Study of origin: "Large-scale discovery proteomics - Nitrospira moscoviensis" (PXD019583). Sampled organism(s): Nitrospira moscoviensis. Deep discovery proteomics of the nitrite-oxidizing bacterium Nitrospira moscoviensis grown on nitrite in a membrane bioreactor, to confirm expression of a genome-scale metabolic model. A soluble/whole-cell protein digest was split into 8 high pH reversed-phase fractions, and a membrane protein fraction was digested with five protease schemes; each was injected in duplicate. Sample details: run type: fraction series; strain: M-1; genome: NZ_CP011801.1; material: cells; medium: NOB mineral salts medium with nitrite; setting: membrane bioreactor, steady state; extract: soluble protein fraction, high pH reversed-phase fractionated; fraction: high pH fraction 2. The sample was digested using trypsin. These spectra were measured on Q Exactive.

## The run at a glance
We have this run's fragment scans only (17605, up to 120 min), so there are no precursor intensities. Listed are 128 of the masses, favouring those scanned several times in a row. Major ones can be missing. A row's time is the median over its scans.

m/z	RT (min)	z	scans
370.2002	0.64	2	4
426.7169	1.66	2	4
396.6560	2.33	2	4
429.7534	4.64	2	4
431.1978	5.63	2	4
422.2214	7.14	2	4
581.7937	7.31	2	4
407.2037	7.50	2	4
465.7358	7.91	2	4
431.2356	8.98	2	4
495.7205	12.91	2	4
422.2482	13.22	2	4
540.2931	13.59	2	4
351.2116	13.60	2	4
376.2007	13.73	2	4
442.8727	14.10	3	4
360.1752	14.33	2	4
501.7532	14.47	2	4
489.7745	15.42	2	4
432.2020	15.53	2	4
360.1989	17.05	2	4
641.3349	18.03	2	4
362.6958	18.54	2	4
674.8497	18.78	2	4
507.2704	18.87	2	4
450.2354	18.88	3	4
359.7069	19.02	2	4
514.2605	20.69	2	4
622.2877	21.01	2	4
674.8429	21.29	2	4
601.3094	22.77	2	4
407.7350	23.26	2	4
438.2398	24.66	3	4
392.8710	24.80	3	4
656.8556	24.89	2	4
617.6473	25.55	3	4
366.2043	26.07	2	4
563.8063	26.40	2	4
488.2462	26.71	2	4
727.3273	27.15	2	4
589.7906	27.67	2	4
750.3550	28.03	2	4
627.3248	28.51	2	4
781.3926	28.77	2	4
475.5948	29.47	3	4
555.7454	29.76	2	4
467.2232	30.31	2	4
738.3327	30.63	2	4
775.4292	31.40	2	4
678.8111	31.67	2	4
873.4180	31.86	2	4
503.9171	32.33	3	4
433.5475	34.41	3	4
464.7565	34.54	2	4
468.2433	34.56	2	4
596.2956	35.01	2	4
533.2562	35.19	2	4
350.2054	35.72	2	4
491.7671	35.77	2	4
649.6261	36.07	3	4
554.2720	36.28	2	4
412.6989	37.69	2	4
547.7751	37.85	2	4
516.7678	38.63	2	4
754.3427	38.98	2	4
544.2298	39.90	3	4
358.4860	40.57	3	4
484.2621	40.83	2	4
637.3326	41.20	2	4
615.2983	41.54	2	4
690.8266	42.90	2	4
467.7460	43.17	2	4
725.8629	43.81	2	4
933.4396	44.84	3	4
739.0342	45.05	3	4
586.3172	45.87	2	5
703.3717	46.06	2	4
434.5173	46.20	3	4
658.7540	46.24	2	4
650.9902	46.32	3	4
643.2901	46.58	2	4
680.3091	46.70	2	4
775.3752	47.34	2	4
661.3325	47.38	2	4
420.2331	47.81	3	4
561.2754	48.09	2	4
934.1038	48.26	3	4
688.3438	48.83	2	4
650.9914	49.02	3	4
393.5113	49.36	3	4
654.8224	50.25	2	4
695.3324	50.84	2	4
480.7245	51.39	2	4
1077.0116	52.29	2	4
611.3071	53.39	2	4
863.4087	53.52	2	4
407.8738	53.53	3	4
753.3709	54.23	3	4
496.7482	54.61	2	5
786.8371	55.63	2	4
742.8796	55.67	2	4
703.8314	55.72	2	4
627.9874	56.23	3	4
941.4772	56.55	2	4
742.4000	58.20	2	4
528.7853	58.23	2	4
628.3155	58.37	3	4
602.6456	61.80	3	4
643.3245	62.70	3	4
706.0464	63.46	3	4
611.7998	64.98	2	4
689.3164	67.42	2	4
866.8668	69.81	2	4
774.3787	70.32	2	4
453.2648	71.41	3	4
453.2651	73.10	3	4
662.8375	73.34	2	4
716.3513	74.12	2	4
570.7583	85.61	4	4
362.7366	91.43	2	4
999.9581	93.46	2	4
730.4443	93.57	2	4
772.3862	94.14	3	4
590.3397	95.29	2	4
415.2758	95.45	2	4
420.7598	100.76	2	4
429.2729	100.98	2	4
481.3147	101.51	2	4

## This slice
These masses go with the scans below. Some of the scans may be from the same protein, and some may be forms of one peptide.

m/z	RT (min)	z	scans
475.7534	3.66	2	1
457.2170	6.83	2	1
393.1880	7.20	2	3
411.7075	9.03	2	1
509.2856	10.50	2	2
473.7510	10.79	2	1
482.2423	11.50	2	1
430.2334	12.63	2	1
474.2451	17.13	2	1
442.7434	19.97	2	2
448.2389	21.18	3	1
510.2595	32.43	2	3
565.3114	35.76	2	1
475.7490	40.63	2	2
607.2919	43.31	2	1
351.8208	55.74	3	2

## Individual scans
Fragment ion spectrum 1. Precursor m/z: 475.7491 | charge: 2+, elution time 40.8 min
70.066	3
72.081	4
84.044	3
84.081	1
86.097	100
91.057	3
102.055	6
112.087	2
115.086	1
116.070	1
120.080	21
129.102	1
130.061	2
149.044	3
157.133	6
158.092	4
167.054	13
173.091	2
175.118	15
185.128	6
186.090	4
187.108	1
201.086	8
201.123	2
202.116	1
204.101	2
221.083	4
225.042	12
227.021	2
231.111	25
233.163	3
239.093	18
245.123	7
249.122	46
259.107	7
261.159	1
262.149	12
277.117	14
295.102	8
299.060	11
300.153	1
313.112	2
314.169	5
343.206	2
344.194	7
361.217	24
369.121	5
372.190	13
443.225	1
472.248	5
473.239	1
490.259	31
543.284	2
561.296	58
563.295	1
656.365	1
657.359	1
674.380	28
Interpretation: EFLAEVSR
Chance of being right: 99%
Source protein: Putative RsbT co-antagonist protein rsbRA (NITMOv2_2687, A0A0K2GE18)
Interpreted peaks:
175.118,y1
262.149,y2
361.217,y3
490.259,y4
561.296,y5
674.380,y6
277.117,b2
158.092,y1-17
245.123,y2-17
343.206,y3-18
344.194,y3-17
472.248,y4-18
543.284,y5-18
656.365,y6-18
657.359,y6-17
259.107,b2-18
372.190,b3-18
443.225,b4-18
102.055,a1
249.122,a2
157.133,int. LA-28
173.091,int. AE-28
185.128,int. LA
187.108,int. VS
201.086,int. AE
233.163,int. FL-28
261.159,int. FL
300.153,int. AEV
314.169,int. LAE
72.081,immonium V
84.044,immonium E-18
86.097,immonium L/I
112.087,immonium R-17
120.080,immonium F

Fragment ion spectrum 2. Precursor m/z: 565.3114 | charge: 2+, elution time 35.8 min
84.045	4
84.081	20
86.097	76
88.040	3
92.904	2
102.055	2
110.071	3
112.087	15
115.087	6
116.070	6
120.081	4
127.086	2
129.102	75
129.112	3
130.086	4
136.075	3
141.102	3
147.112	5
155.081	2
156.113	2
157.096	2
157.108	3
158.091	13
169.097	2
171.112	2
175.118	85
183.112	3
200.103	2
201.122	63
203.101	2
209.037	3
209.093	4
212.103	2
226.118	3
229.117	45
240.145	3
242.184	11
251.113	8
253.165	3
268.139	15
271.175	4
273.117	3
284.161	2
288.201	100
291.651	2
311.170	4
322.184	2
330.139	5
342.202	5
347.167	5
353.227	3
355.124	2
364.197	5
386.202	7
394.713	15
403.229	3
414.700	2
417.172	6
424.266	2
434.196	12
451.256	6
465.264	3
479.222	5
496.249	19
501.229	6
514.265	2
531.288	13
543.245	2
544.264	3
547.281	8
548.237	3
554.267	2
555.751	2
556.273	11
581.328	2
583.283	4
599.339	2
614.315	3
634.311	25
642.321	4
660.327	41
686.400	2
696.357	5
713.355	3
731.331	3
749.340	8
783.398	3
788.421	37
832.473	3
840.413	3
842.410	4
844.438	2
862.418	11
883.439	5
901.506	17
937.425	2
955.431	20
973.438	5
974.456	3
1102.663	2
Interpretation: DLLKEQDLR
Chance of being right: 99%
Source protein: Putative RsbT co-antagonist protein rsbRA (NITMOv2_2687, A0A0K2GE18)
Interpreted peaks:
175.118,y1
288.201,y2
403.229,y3
531.288,y4
660.327,y5
788.421,y6
394.713,y6(2+)
901.506,y7
451.256,y7(2+)
229.117,b2
342.202,b3
599.339,b5
364.197,b6(2+)
842.410,b7
157.108,y1-18
158.091,y1-17
271.175,y2-17
386.202,y3-17
514.265,y4-17
642.321,y5-18
581.328,b5-18
88.040,a1
201.122,a2
242.184,int. LK
501.229,int. KEQD
84.045,immonium E-18
84.081,immonium K-17
86.097,immonium L/I
102.055,immonium E
112.087,immonium R-17
129.112,immonium R

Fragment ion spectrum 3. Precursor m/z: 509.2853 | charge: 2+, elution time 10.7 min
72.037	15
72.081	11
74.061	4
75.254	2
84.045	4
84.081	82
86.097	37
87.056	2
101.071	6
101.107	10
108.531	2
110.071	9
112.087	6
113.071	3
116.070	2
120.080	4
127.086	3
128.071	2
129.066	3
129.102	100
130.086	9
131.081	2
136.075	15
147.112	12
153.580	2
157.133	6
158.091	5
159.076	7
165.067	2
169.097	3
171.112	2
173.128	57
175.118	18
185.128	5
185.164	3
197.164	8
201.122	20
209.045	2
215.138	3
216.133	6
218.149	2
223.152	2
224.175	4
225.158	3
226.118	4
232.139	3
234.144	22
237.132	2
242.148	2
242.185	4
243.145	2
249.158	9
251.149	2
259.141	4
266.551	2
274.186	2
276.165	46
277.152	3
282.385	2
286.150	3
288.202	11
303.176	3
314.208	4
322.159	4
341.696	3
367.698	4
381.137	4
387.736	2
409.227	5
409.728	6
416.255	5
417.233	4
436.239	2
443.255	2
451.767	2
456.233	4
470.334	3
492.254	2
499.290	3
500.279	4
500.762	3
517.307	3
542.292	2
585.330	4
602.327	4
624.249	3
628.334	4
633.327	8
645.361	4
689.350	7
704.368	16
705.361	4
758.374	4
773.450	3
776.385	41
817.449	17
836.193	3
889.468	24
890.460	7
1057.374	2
Interpretation: KLSSGELQR
Chance of being right: 99%
Source protein: Glutamate dehydrogenase (gdhA, A0A0K2G876)
Interpreted peaks:
175.118,y1
303.176,y2
602.327,y5
689.350,y6
776.385,y7
889.468,y8
242.185,b2
158.091,y1-17
286.150,y2-17
758.374,y7-18
224.175,b2-18
225.158,b2-17
101.107,a1
500.279,prec-18(2+)
84.045,immonium E-18
84.081,immonium K-17
86.097,immonium L/I
101.071,immonium Q
112.087,immonium R-17

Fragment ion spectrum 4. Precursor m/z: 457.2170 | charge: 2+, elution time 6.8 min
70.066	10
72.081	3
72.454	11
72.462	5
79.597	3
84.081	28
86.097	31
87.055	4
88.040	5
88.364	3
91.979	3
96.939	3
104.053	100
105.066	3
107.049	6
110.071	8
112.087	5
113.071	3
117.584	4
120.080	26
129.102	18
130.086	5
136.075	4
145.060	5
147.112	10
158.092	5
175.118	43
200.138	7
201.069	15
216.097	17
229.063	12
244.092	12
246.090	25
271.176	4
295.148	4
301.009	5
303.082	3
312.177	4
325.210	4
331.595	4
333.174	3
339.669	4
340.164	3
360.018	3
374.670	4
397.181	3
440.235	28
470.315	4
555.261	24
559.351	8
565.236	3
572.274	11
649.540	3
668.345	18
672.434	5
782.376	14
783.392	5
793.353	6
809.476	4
Interpretation: MNIDQHR
Chance of being right: 99%
Source protein: Uncharacterized protein (NITMOv2_1400, A0A0K2GB61)
Interpreted peaks:
175.118,y1
312.177,y2
440.235,y3
555.261,y4
668.345,y5
246.090,b2
158.092,y1-17
295.148,y2-17
229.063,b2-17
216.097,int. DQ-28
244.092,int. DQ
86.097,immonium L/I
87.055,immonium N
88.040,immonium D
104.053,immonium M
110.071,immonium H
112.087,immonium R-17

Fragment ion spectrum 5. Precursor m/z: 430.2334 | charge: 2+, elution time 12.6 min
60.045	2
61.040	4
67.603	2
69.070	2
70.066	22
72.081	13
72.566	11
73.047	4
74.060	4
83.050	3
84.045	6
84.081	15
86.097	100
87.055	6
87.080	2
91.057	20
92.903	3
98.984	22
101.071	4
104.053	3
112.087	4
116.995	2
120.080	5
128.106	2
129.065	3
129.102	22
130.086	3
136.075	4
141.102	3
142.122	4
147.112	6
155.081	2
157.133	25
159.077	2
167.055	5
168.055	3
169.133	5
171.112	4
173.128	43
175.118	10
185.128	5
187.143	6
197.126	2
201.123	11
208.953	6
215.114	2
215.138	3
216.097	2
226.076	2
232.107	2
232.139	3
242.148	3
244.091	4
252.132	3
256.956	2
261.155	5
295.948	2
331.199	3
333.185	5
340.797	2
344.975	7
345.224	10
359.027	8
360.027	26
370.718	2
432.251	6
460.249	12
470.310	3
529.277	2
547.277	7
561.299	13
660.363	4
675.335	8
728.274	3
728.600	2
Interpretation: AINEVTGR
Chance of being right: 99%
Source protein: Glucose-6-phosphate 1-dehydrogenase (zwf1, A0A0K2GB65)
Interpreted peaks:
175.118,y1
232.139,y2
333.185,y3
432.251,y4
561.299,y5
675.335,y6
185.128,b2
215.114,y2-17
157.133,a2
72.081,immonium V
74.060,immonium T
84.045,immonium E-18
86.097,immonium L/I
87.055,immonium N
112.087,immonium R-17

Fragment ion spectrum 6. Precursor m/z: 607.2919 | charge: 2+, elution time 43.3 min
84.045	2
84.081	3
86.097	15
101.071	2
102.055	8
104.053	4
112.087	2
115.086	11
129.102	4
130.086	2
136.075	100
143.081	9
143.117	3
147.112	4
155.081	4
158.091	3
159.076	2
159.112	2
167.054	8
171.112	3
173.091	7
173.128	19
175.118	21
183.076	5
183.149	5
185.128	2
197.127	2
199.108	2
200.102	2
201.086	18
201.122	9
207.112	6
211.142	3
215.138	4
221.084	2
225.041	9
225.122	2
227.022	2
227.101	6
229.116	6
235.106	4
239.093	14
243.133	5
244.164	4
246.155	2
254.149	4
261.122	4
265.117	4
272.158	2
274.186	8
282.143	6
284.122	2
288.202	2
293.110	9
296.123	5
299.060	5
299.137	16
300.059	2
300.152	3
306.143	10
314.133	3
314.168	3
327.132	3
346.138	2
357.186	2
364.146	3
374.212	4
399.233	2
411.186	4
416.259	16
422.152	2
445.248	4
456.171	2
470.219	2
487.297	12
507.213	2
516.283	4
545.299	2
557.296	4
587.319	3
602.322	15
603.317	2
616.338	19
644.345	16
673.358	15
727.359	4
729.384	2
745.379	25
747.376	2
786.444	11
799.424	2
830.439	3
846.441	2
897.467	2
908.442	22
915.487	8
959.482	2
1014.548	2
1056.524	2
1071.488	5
Interpretation: AAYYEEAGALR
Chance of being right: 99%
Source protein: Glucose-6-phosphate 1-dehydrogenase (zwf1, A0A0K2GB65)
Interpreted peaks:
175.118,y1
288.202,y2
416.259,y4
487.297,y5
616.338,y6
745.379,y7
908.442,y8
143.081,b2
306.143,b3
158.091,y1-17
399.233,y4-17
115.086,a2
200.102,int. AGA
422.152,int. YEE
456.171,int. YYE
84.045,immonium E-18
86.097,immonium L/I
102.055,immonium E
112.087,immonium R-17
136.075,immonium Y
Looks chimeric with: TVASEATTPESVGAAAAQR, charge 3, m/z 606.30; its peaks: b2 201.122, b3 272.158, y3 374.212, y4 445.248, y5 516.283, y6 587.319, y7 644.345, y9 830.439, y10 959.482

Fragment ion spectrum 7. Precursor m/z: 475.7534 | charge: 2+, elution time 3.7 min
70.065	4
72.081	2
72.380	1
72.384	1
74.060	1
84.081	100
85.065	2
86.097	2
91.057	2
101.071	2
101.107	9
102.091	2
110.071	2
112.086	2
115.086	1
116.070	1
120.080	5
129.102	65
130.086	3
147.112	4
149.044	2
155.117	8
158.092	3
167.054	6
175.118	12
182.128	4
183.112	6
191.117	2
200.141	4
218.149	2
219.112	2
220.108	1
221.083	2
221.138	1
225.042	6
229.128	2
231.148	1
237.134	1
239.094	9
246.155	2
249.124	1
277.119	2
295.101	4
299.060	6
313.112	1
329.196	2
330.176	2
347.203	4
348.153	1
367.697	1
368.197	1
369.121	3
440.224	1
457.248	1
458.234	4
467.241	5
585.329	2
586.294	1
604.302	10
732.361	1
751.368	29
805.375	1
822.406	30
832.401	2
Interpretation: KAFEQTAR
Chance of being right: 99%
Source protein: DUF3386 family protein (NITMOv2_2388, A0A0K2GCX5)
Interpreted peaks:
175.118,y1
246.155,y2
751.368,y6
822.406,y7
200.141,b2
347.203,b3
604.302,b5
158.092,y1-17
229.128,y2-17
457.248,y4-18
805.375,y7-17
182.128,b2-18
183.112,b2-17
329.196,b3-18
330.176,b3-17
458.234,b4-18
586.294,b5-18
101.107,a1
467.241,prec-17(2+)
348.153,int. AFE
74.060,immonium T
84.081,immonium K-17
101.071,immonium Q
112.086,immonium R-17
120.080,immonium F

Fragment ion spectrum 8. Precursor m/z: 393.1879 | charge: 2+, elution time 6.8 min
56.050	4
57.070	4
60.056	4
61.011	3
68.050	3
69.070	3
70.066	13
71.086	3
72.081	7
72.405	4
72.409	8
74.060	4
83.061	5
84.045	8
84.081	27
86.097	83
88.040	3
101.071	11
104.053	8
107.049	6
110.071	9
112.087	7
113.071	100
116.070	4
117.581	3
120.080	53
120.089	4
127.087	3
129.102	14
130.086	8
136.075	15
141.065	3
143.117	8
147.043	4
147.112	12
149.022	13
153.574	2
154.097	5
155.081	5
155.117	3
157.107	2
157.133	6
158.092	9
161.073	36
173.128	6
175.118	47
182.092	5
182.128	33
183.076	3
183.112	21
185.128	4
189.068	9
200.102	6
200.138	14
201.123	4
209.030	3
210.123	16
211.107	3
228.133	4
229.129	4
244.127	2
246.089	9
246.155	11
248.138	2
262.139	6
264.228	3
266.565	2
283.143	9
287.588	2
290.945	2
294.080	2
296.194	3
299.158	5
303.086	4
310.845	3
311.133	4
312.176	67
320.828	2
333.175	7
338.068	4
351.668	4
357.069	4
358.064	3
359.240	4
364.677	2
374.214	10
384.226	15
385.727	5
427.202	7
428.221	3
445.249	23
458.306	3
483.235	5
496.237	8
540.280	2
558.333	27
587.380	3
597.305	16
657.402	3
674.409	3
Interpretation: GMGLDHR
Chance of being right: 99%
Source protein: UDP-glucose 6-dehydrogenase (udg, A0A0K2GIT0)
Interpreted peaks:
175.118,y1
312.176,y2
427.202,y3
540.280,y4
597.305,y5
299.158,y5(2+)
364.677,y6(2+)
189.068,b2
246.089,b3
157.107,y1-18
158.092,y1-17
161.073,a2
86.097,immonium L/I
88.040,immonium D
104.053,immonium M
110.071,immonium H
112.087,immonium R-17

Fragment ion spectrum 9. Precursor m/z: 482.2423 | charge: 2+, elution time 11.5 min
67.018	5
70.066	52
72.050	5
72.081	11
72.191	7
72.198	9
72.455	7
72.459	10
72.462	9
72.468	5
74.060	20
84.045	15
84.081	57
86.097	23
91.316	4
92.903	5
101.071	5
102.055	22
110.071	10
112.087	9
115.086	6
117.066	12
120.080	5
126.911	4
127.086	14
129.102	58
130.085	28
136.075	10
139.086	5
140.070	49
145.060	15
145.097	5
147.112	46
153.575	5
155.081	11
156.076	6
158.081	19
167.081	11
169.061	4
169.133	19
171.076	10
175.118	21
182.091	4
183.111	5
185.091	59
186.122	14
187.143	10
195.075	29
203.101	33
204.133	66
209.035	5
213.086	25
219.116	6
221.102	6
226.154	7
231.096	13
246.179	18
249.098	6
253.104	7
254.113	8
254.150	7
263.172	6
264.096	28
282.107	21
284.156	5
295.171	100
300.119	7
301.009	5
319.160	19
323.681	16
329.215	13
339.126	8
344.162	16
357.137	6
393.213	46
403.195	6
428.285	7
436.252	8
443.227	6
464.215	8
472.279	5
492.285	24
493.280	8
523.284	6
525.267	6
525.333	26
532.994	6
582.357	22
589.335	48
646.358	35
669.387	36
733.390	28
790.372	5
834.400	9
Interpretation: ETSGPVM[Oxidation]VK
Chance of being right: 99%
Source protein: DUF3386 family protein (NITMOv2_2388, A0A0K2GCX5)
Interpreted peaks:
147.112,y1
246.179,y2
393.213,y3
492.285,y4
589.335,y5
295.171,y5(2+)
646.358,y6
323.681,y6(2+)
733.390,y7
231.096,b2
129.102,y1-18
130.085,y1-17
329.215,y3-64
428.285,y4-64
525.333,y5-64
263.172,y5-64(2+)
582.357,y6-64
669.387,y7-64
213.086,b2-18
300.119,b3-18
357.137,b4-18
102.055,a1
203.101,a2
254.150,int. GPV
344.162,int. PVM[Oxidation]
443.227,int. PVM[Oxidation]V
70.066,immonium P
72.081,immonium V
74.060,immonium T
84.045,immonium E-18
84.081,immonium K-17

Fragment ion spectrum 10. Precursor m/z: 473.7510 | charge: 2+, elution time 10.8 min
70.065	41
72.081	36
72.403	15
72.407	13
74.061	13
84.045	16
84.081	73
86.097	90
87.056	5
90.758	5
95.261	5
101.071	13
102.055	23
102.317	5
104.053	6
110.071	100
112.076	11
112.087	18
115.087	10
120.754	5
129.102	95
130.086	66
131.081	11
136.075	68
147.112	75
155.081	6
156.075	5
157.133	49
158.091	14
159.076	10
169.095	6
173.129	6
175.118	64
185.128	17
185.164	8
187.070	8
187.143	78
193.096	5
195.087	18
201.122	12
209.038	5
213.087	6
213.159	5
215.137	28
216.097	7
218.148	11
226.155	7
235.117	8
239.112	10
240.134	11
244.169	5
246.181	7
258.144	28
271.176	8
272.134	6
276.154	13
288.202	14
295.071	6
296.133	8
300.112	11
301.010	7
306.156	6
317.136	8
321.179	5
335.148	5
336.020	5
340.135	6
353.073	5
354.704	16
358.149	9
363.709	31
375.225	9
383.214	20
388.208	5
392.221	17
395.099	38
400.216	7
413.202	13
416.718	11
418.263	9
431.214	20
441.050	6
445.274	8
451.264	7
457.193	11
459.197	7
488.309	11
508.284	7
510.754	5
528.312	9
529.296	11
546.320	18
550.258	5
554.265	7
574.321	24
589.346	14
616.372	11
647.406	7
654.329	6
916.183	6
Interpretation: YGHTLVEK
Chance of being right: 99%
Source protein: Glycosyl transferase family 2 (NITMOv2_3513, A0A0K2GG31)
Interpreted peaks:
147.112,y1
276.154,y2
375.225,y3
488.309,y4
589.346,y5
363.709,y6(2+)
392.221,y7(2+)
358.149,b3
459.197,b4
129.102,y1-18
130.086,y1-17
258.144,y2-18
354.704,y6-18(2+)
383.214,y7-18(2+)
340.135,b3-18
554.265,b5-18
193.096,a2
296.133,int. GHT
451.264,int. HTLV
72.081,immonium V
74.061,immonium T
84.045,immonium E-18
84.081,immonium K-17
86.097,immonium L/I
102.055,immonium E
110.071,immonium H
136.075,immonium Y

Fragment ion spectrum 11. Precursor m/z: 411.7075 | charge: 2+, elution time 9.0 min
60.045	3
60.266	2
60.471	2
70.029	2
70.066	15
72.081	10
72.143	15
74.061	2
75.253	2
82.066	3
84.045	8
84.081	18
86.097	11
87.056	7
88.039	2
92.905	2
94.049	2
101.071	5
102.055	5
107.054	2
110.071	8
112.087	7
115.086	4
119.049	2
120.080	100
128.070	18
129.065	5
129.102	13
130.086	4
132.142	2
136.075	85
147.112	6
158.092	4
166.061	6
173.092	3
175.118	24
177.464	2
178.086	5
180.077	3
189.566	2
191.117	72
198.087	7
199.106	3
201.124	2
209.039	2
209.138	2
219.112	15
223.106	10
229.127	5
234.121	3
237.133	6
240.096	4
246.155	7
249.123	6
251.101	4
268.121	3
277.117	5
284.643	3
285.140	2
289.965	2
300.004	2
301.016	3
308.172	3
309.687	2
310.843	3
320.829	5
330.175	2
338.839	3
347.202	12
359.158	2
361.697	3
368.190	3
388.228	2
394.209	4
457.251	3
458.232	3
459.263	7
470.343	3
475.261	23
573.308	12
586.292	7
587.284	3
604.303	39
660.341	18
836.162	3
Relative to scan 7, the neutral mass is about 128.09 Da lighter. Recurring here: that scan's y1 and y2. Shifted by that mass: that scan's b3 to 219.112 (b2 here).
Interpretation: AFEQTAR
Chance of being right: 99%
Source protein: DUF3386 family protein (NITMOv2_2388, A0A0K2GCX5)
Interpreted peaks:
175.118,y1
246.155,y2
347.202,y3
475.261,y4
604.303,y5
219.112,b2
158.092,y1-17
229.127,y2-17
330.175,y3-17
457.251,y4-18
458.232,y4-17
586.292,y5-18
191.117,a2
173.092,int. TA
249.123,int. FE-28
277.117,int. FE
359.158,int. EQT
74.061,immonium T
84.045,immonium E-18
101.071,immonium Q
102.055,immonium E
112.087,immonium R-17
120.080,immonium F

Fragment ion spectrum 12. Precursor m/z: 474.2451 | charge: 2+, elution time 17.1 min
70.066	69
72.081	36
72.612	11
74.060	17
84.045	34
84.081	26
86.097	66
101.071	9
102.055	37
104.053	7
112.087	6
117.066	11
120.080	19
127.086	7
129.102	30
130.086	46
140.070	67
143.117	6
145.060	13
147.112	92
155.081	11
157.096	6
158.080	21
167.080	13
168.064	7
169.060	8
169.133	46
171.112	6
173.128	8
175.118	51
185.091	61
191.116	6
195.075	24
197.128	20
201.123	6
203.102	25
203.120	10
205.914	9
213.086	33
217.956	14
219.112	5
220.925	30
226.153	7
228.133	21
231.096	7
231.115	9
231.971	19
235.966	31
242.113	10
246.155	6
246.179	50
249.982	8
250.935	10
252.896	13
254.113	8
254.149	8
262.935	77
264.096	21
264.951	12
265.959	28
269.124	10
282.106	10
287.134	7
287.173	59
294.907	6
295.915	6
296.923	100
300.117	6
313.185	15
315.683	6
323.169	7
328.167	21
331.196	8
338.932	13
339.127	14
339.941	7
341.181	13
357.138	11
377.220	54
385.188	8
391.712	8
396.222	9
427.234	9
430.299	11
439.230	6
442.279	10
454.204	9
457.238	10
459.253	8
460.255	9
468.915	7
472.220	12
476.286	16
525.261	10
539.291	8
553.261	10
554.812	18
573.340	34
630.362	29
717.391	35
Compared with scan 9, the neutral mass is about 15.99 Da lighter. The peaks in common include scan 9's b2, y1 and y2. Moved by the same mass, divided by the ion's charge: that scan's y3 to 377.220, y4 to 476.286, y5 to 573.340, y5(2+) to 287.173, y6 to 630.362.
Interpretation: ETSGPVMVK
Chance of being right: 99%
Source protein: DUF3386 family protein (NITMOv2_2388, A0A0K2GCX5)
Interpreted peaks:
147.112,y1
246.179,y2
377.220,y3
476.286,y4
573.340,y5
287.173,y5(2+)
630.362,y6
315.683,y6(2+)
717.391,y7
231.096,b2
129.102,y1-18
130.086,y1-17
213.086,b2-18
300.117,b3-18
357.138,b4-18
553.261,b6-18
102.055,a1
203.102,a2
242.113,int. SGP
254.149,int. GPV
328.167,int. PVM
341.181,int. SGPV
385.188,int. GPVM
427.234,int. PVMV
70.066,immonium P
72.081,immonium V
74.060,immonium T
84.045,immonium E-18
84.081,immonium K-17
104.053,immonium M

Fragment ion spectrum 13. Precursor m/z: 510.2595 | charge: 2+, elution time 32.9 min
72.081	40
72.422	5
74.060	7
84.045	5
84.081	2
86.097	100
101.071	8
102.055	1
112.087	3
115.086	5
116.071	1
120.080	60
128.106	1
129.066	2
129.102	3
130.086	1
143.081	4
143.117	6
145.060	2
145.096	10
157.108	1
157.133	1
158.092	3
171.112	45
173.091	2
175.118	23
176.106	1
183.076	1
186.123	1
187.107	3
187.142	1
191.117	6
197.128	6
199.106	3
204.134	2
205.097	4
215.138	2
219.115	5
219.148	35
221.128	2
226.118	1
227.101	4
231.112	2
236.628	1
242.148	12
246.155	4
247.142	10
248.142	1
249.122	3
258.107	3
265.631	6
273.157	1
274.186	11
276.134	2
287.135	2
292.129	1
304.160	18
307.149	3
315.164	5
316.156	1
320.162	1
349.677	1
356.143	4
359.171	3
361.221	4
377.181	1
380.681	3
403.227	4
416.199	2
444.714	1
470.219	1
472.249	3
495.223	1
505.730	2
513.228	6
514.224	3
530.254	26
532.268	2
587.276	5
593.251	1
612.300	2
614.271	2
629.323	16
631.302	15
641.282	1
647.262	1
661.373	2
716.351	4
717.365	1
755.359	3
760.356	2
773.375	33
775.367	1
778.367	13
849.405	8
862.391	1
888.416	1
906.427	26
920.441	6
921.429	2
Interpretation: IGAFTPEER
Chance of being right: 99%
Source protein: Putative Small-conductance mechanosensitive channel MscS (NITMOv2_2519, A0A0K2GEC1)
Interpreted peaks:
175.118,y1
304.160,y2
530.254,y4
265.631,y4(2+)
631.302,y5
316.156,y5(2+)
778.367,y6
849.405,y7
906.427,y8
171.112,b2
242.148,b3
716.351,b7
157.108,y1-18
158.092,y1-17
287.135,y2-17
513.228,y4-17
614.271,y5-17
307.149,y5-18(2+)
760.356,y6-18
380.681,y6-18(2+)
416.199,y7-18(2+)
888.416,y8-18
444.714,y8-18(2+)
472.249,b5-18
143.117,a2
101.071,int. GA-28
129.066,int. GA
199.106,int. TP
221.128,int. FT-28
227.101,int. PE
231.112,int. FT-18
249.122,int. FT
276.134,int. GAF
356.143,int. PEE
377.181,int. GAFT
74.060,immonium T
84.045,immonium E-18
86.097,immonium L/I
102.055,immonium E
112.087,immonium R-17
120.080,immonium F
Looks chimeric with: VFGSPEEVR, charge 2, m/z 510.26; its peaks: b2 247.142, y2 274.186, y3 403.227, y4 532.268, y5 629.323, y7 773.375, y8 920.441

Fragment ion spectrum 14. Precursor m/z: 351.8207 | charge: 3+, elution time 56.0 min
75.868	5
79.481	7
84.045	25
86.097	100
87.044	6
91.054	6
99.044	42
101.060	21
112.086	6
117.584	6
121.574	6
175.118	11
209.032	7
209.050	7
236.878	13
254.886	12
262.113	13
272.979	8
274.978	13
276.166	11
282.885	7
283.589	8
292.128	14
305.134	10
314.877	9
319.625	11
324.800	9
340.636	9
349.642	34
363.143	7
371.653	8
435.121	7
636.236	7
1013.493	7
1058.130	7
Interpretation: no confident match

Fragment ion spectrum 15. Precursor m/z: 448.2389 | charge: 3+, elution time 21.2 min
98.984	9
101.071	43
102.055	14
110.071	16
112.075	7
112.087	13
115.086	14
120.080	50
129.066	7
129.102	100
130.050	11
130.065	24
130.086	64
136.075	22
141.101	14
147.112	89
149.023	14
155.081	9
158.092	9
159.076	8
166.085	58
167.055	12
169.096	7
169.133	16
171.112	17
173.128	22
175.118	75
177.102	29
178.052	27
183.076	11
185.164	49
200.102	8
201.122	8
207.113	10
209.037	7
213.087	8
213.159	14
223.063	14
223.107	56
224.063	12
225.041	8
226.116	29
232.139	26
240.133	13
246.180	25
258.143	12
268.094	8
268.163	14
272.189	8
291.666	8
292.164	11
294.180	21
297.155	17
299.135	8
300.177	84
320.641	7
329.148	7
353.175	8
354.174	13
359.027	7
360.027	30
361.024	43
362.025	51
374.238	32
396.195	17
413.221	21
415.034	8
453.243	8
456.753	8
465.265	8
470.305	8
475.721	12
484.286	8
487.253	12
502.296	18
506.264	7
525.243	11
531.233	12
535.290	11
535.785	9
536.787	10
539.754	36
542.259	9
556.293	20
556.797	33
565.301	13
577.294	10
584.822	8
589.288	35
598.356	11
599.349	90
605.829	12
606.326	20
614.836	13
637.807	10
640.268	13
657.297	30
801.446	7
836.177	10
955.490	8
Interpretation: QRGAEDAQQLVK
Chance of being right: 90%
Source protein: Putative RsbT co-antagonist protein rsbRA (NITMOv2_2687, A0A0K2GE18)
Interpreted peaks:
147.112,y1
246.180,y2
801.446,y7
413.221,b4
207.113,b4(2+)
542.259,b5
657.297,b6
329.148,b6(2+)
129.102,y1-18
130.086,y1-17
470.305,y4-17
598.356,y5-17
396.195,b4-17
525.243,b5-17
640.268,b6-17
320.641,b6-17(2+)
101.071,a1
102.055,immonium E
112.087,immonium R-17

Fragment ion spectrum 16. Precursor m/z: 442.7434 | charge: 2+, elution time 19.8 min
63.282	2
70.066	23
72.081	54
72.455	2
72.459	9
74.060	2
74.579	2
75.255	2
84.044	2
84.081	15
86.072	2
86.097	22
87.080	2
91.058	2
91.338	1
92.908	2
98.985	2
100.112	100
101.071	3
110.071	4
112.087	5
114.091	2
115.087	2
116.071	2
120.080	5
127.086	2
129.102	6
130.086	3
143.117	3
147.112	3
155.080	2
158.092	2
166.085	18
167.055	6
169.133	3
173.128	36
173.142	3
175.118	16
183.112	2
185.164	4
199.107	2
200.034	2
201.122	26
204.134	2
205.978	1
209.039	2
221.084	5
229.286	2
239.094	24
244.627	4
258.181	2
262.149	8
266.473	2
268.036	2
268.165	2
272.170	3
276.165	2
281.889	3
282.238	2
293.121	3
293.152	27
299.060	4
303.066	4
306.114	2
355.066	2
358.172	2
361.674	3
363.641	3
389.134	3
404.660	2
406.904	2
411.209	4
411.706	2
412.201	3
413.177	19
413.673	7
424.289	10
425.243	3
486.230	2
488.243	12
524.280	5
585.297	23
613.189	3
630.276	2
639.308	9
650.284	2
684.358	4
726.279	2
Interpretation: SIVPPESR
Chance of being right: 98%
Source protein: Maltokinase (NITMOv2_3869, A0A0K2GH40)
Interpreted peaks:
175.118,y1
262.149,y2
488.243,y4
244.627,y4(2+)
585.297,y5
293.152,y5(2+)
684.358,y6
201.122,b2
158.092,y1-17
183.112,b2-18
173.128,a2
70.066,immonium P
72.081,immonium V
84.044,immonium E-18
86.097,immonium L/I
112.087,immonium R-17

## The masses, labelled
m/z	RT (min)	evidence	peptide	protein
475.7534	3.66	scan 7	KAFEQTAR	DUF3386 family protein (A0A0K2GCX5)
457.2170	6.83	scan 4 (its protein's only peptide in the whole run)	MNIDQHR	Uncharacterized protein (A0A0K2GB61) (rests on one peptide)
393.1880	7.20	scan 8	GMGLDHR	udg
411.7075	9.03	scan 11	AFEQTAR	DUF3386 family protein (A0A0K2GCX5)
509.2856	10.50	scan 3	KLSSGELQR	gdhA
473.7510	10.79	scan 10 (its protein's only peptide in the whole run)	YGHTLVEK	Glycosyl transferase family 2 (A0A0K2GG31) (rests on one peptide)
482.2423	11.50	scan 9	ETSGPVM[Oxidation]VK	DUF3386 family protein (A0A0K2GCX5)
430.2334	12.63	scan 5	AINEVTGR	zwf1
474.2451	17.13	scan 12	ETSGPVMVK	DUF3386 family protein (A0A0K2GCX5)
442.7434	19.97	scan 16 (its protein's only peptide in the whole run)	SIVPPESR	Maltokinase (A0A0K2GH40) (rests on one peptide)
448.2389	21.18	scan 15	QRGAEDAQQLVK	Putative RsbT co-antagonist protein rsbRA (A0A0K2GE18)
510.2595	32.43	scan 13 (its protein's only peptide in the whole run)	IGAFTPEER	Putative Small-conductance mechanosensitive channel MscS (A0A0K2GEC1) (rests on one peptide)
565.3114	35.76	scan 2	DLLKEQDLR	Putative RsbT co-antagonist protein rsbRA (A0A0K2GE18)
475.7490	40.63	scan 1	EFLAEVSR	Putative RsbT co-antagonist protein rsbRA (A0A0K2GE18)
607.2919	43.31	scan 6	AAYYEEAGALR	zwf1
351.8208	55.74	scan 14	unassigned	-

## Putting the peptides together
- Scans 1, 2 and 15: 3 peptides of Putative RsbT co-antagonist protein rsbRA (NITMOv2_2687, A0A0K2GE18). These scans cover residues 35-43, 73-80 and 109-120 of its 284 residues.
- Scans 5 and 6: 2 peptides of Glucose-6-phosphate 1-dehydrogenase (zwf1, A0A0K2GB65). These scans cover residues 183-190 and 248-258 of its 514 residues.
- Scans 7, 9, 11 and 12: 3 peptides of DUF3386 family protein (NITMOv2_2388, A0A0K2GCX5). These scans cover residues 23-30 and 50-58 of its 224 residues.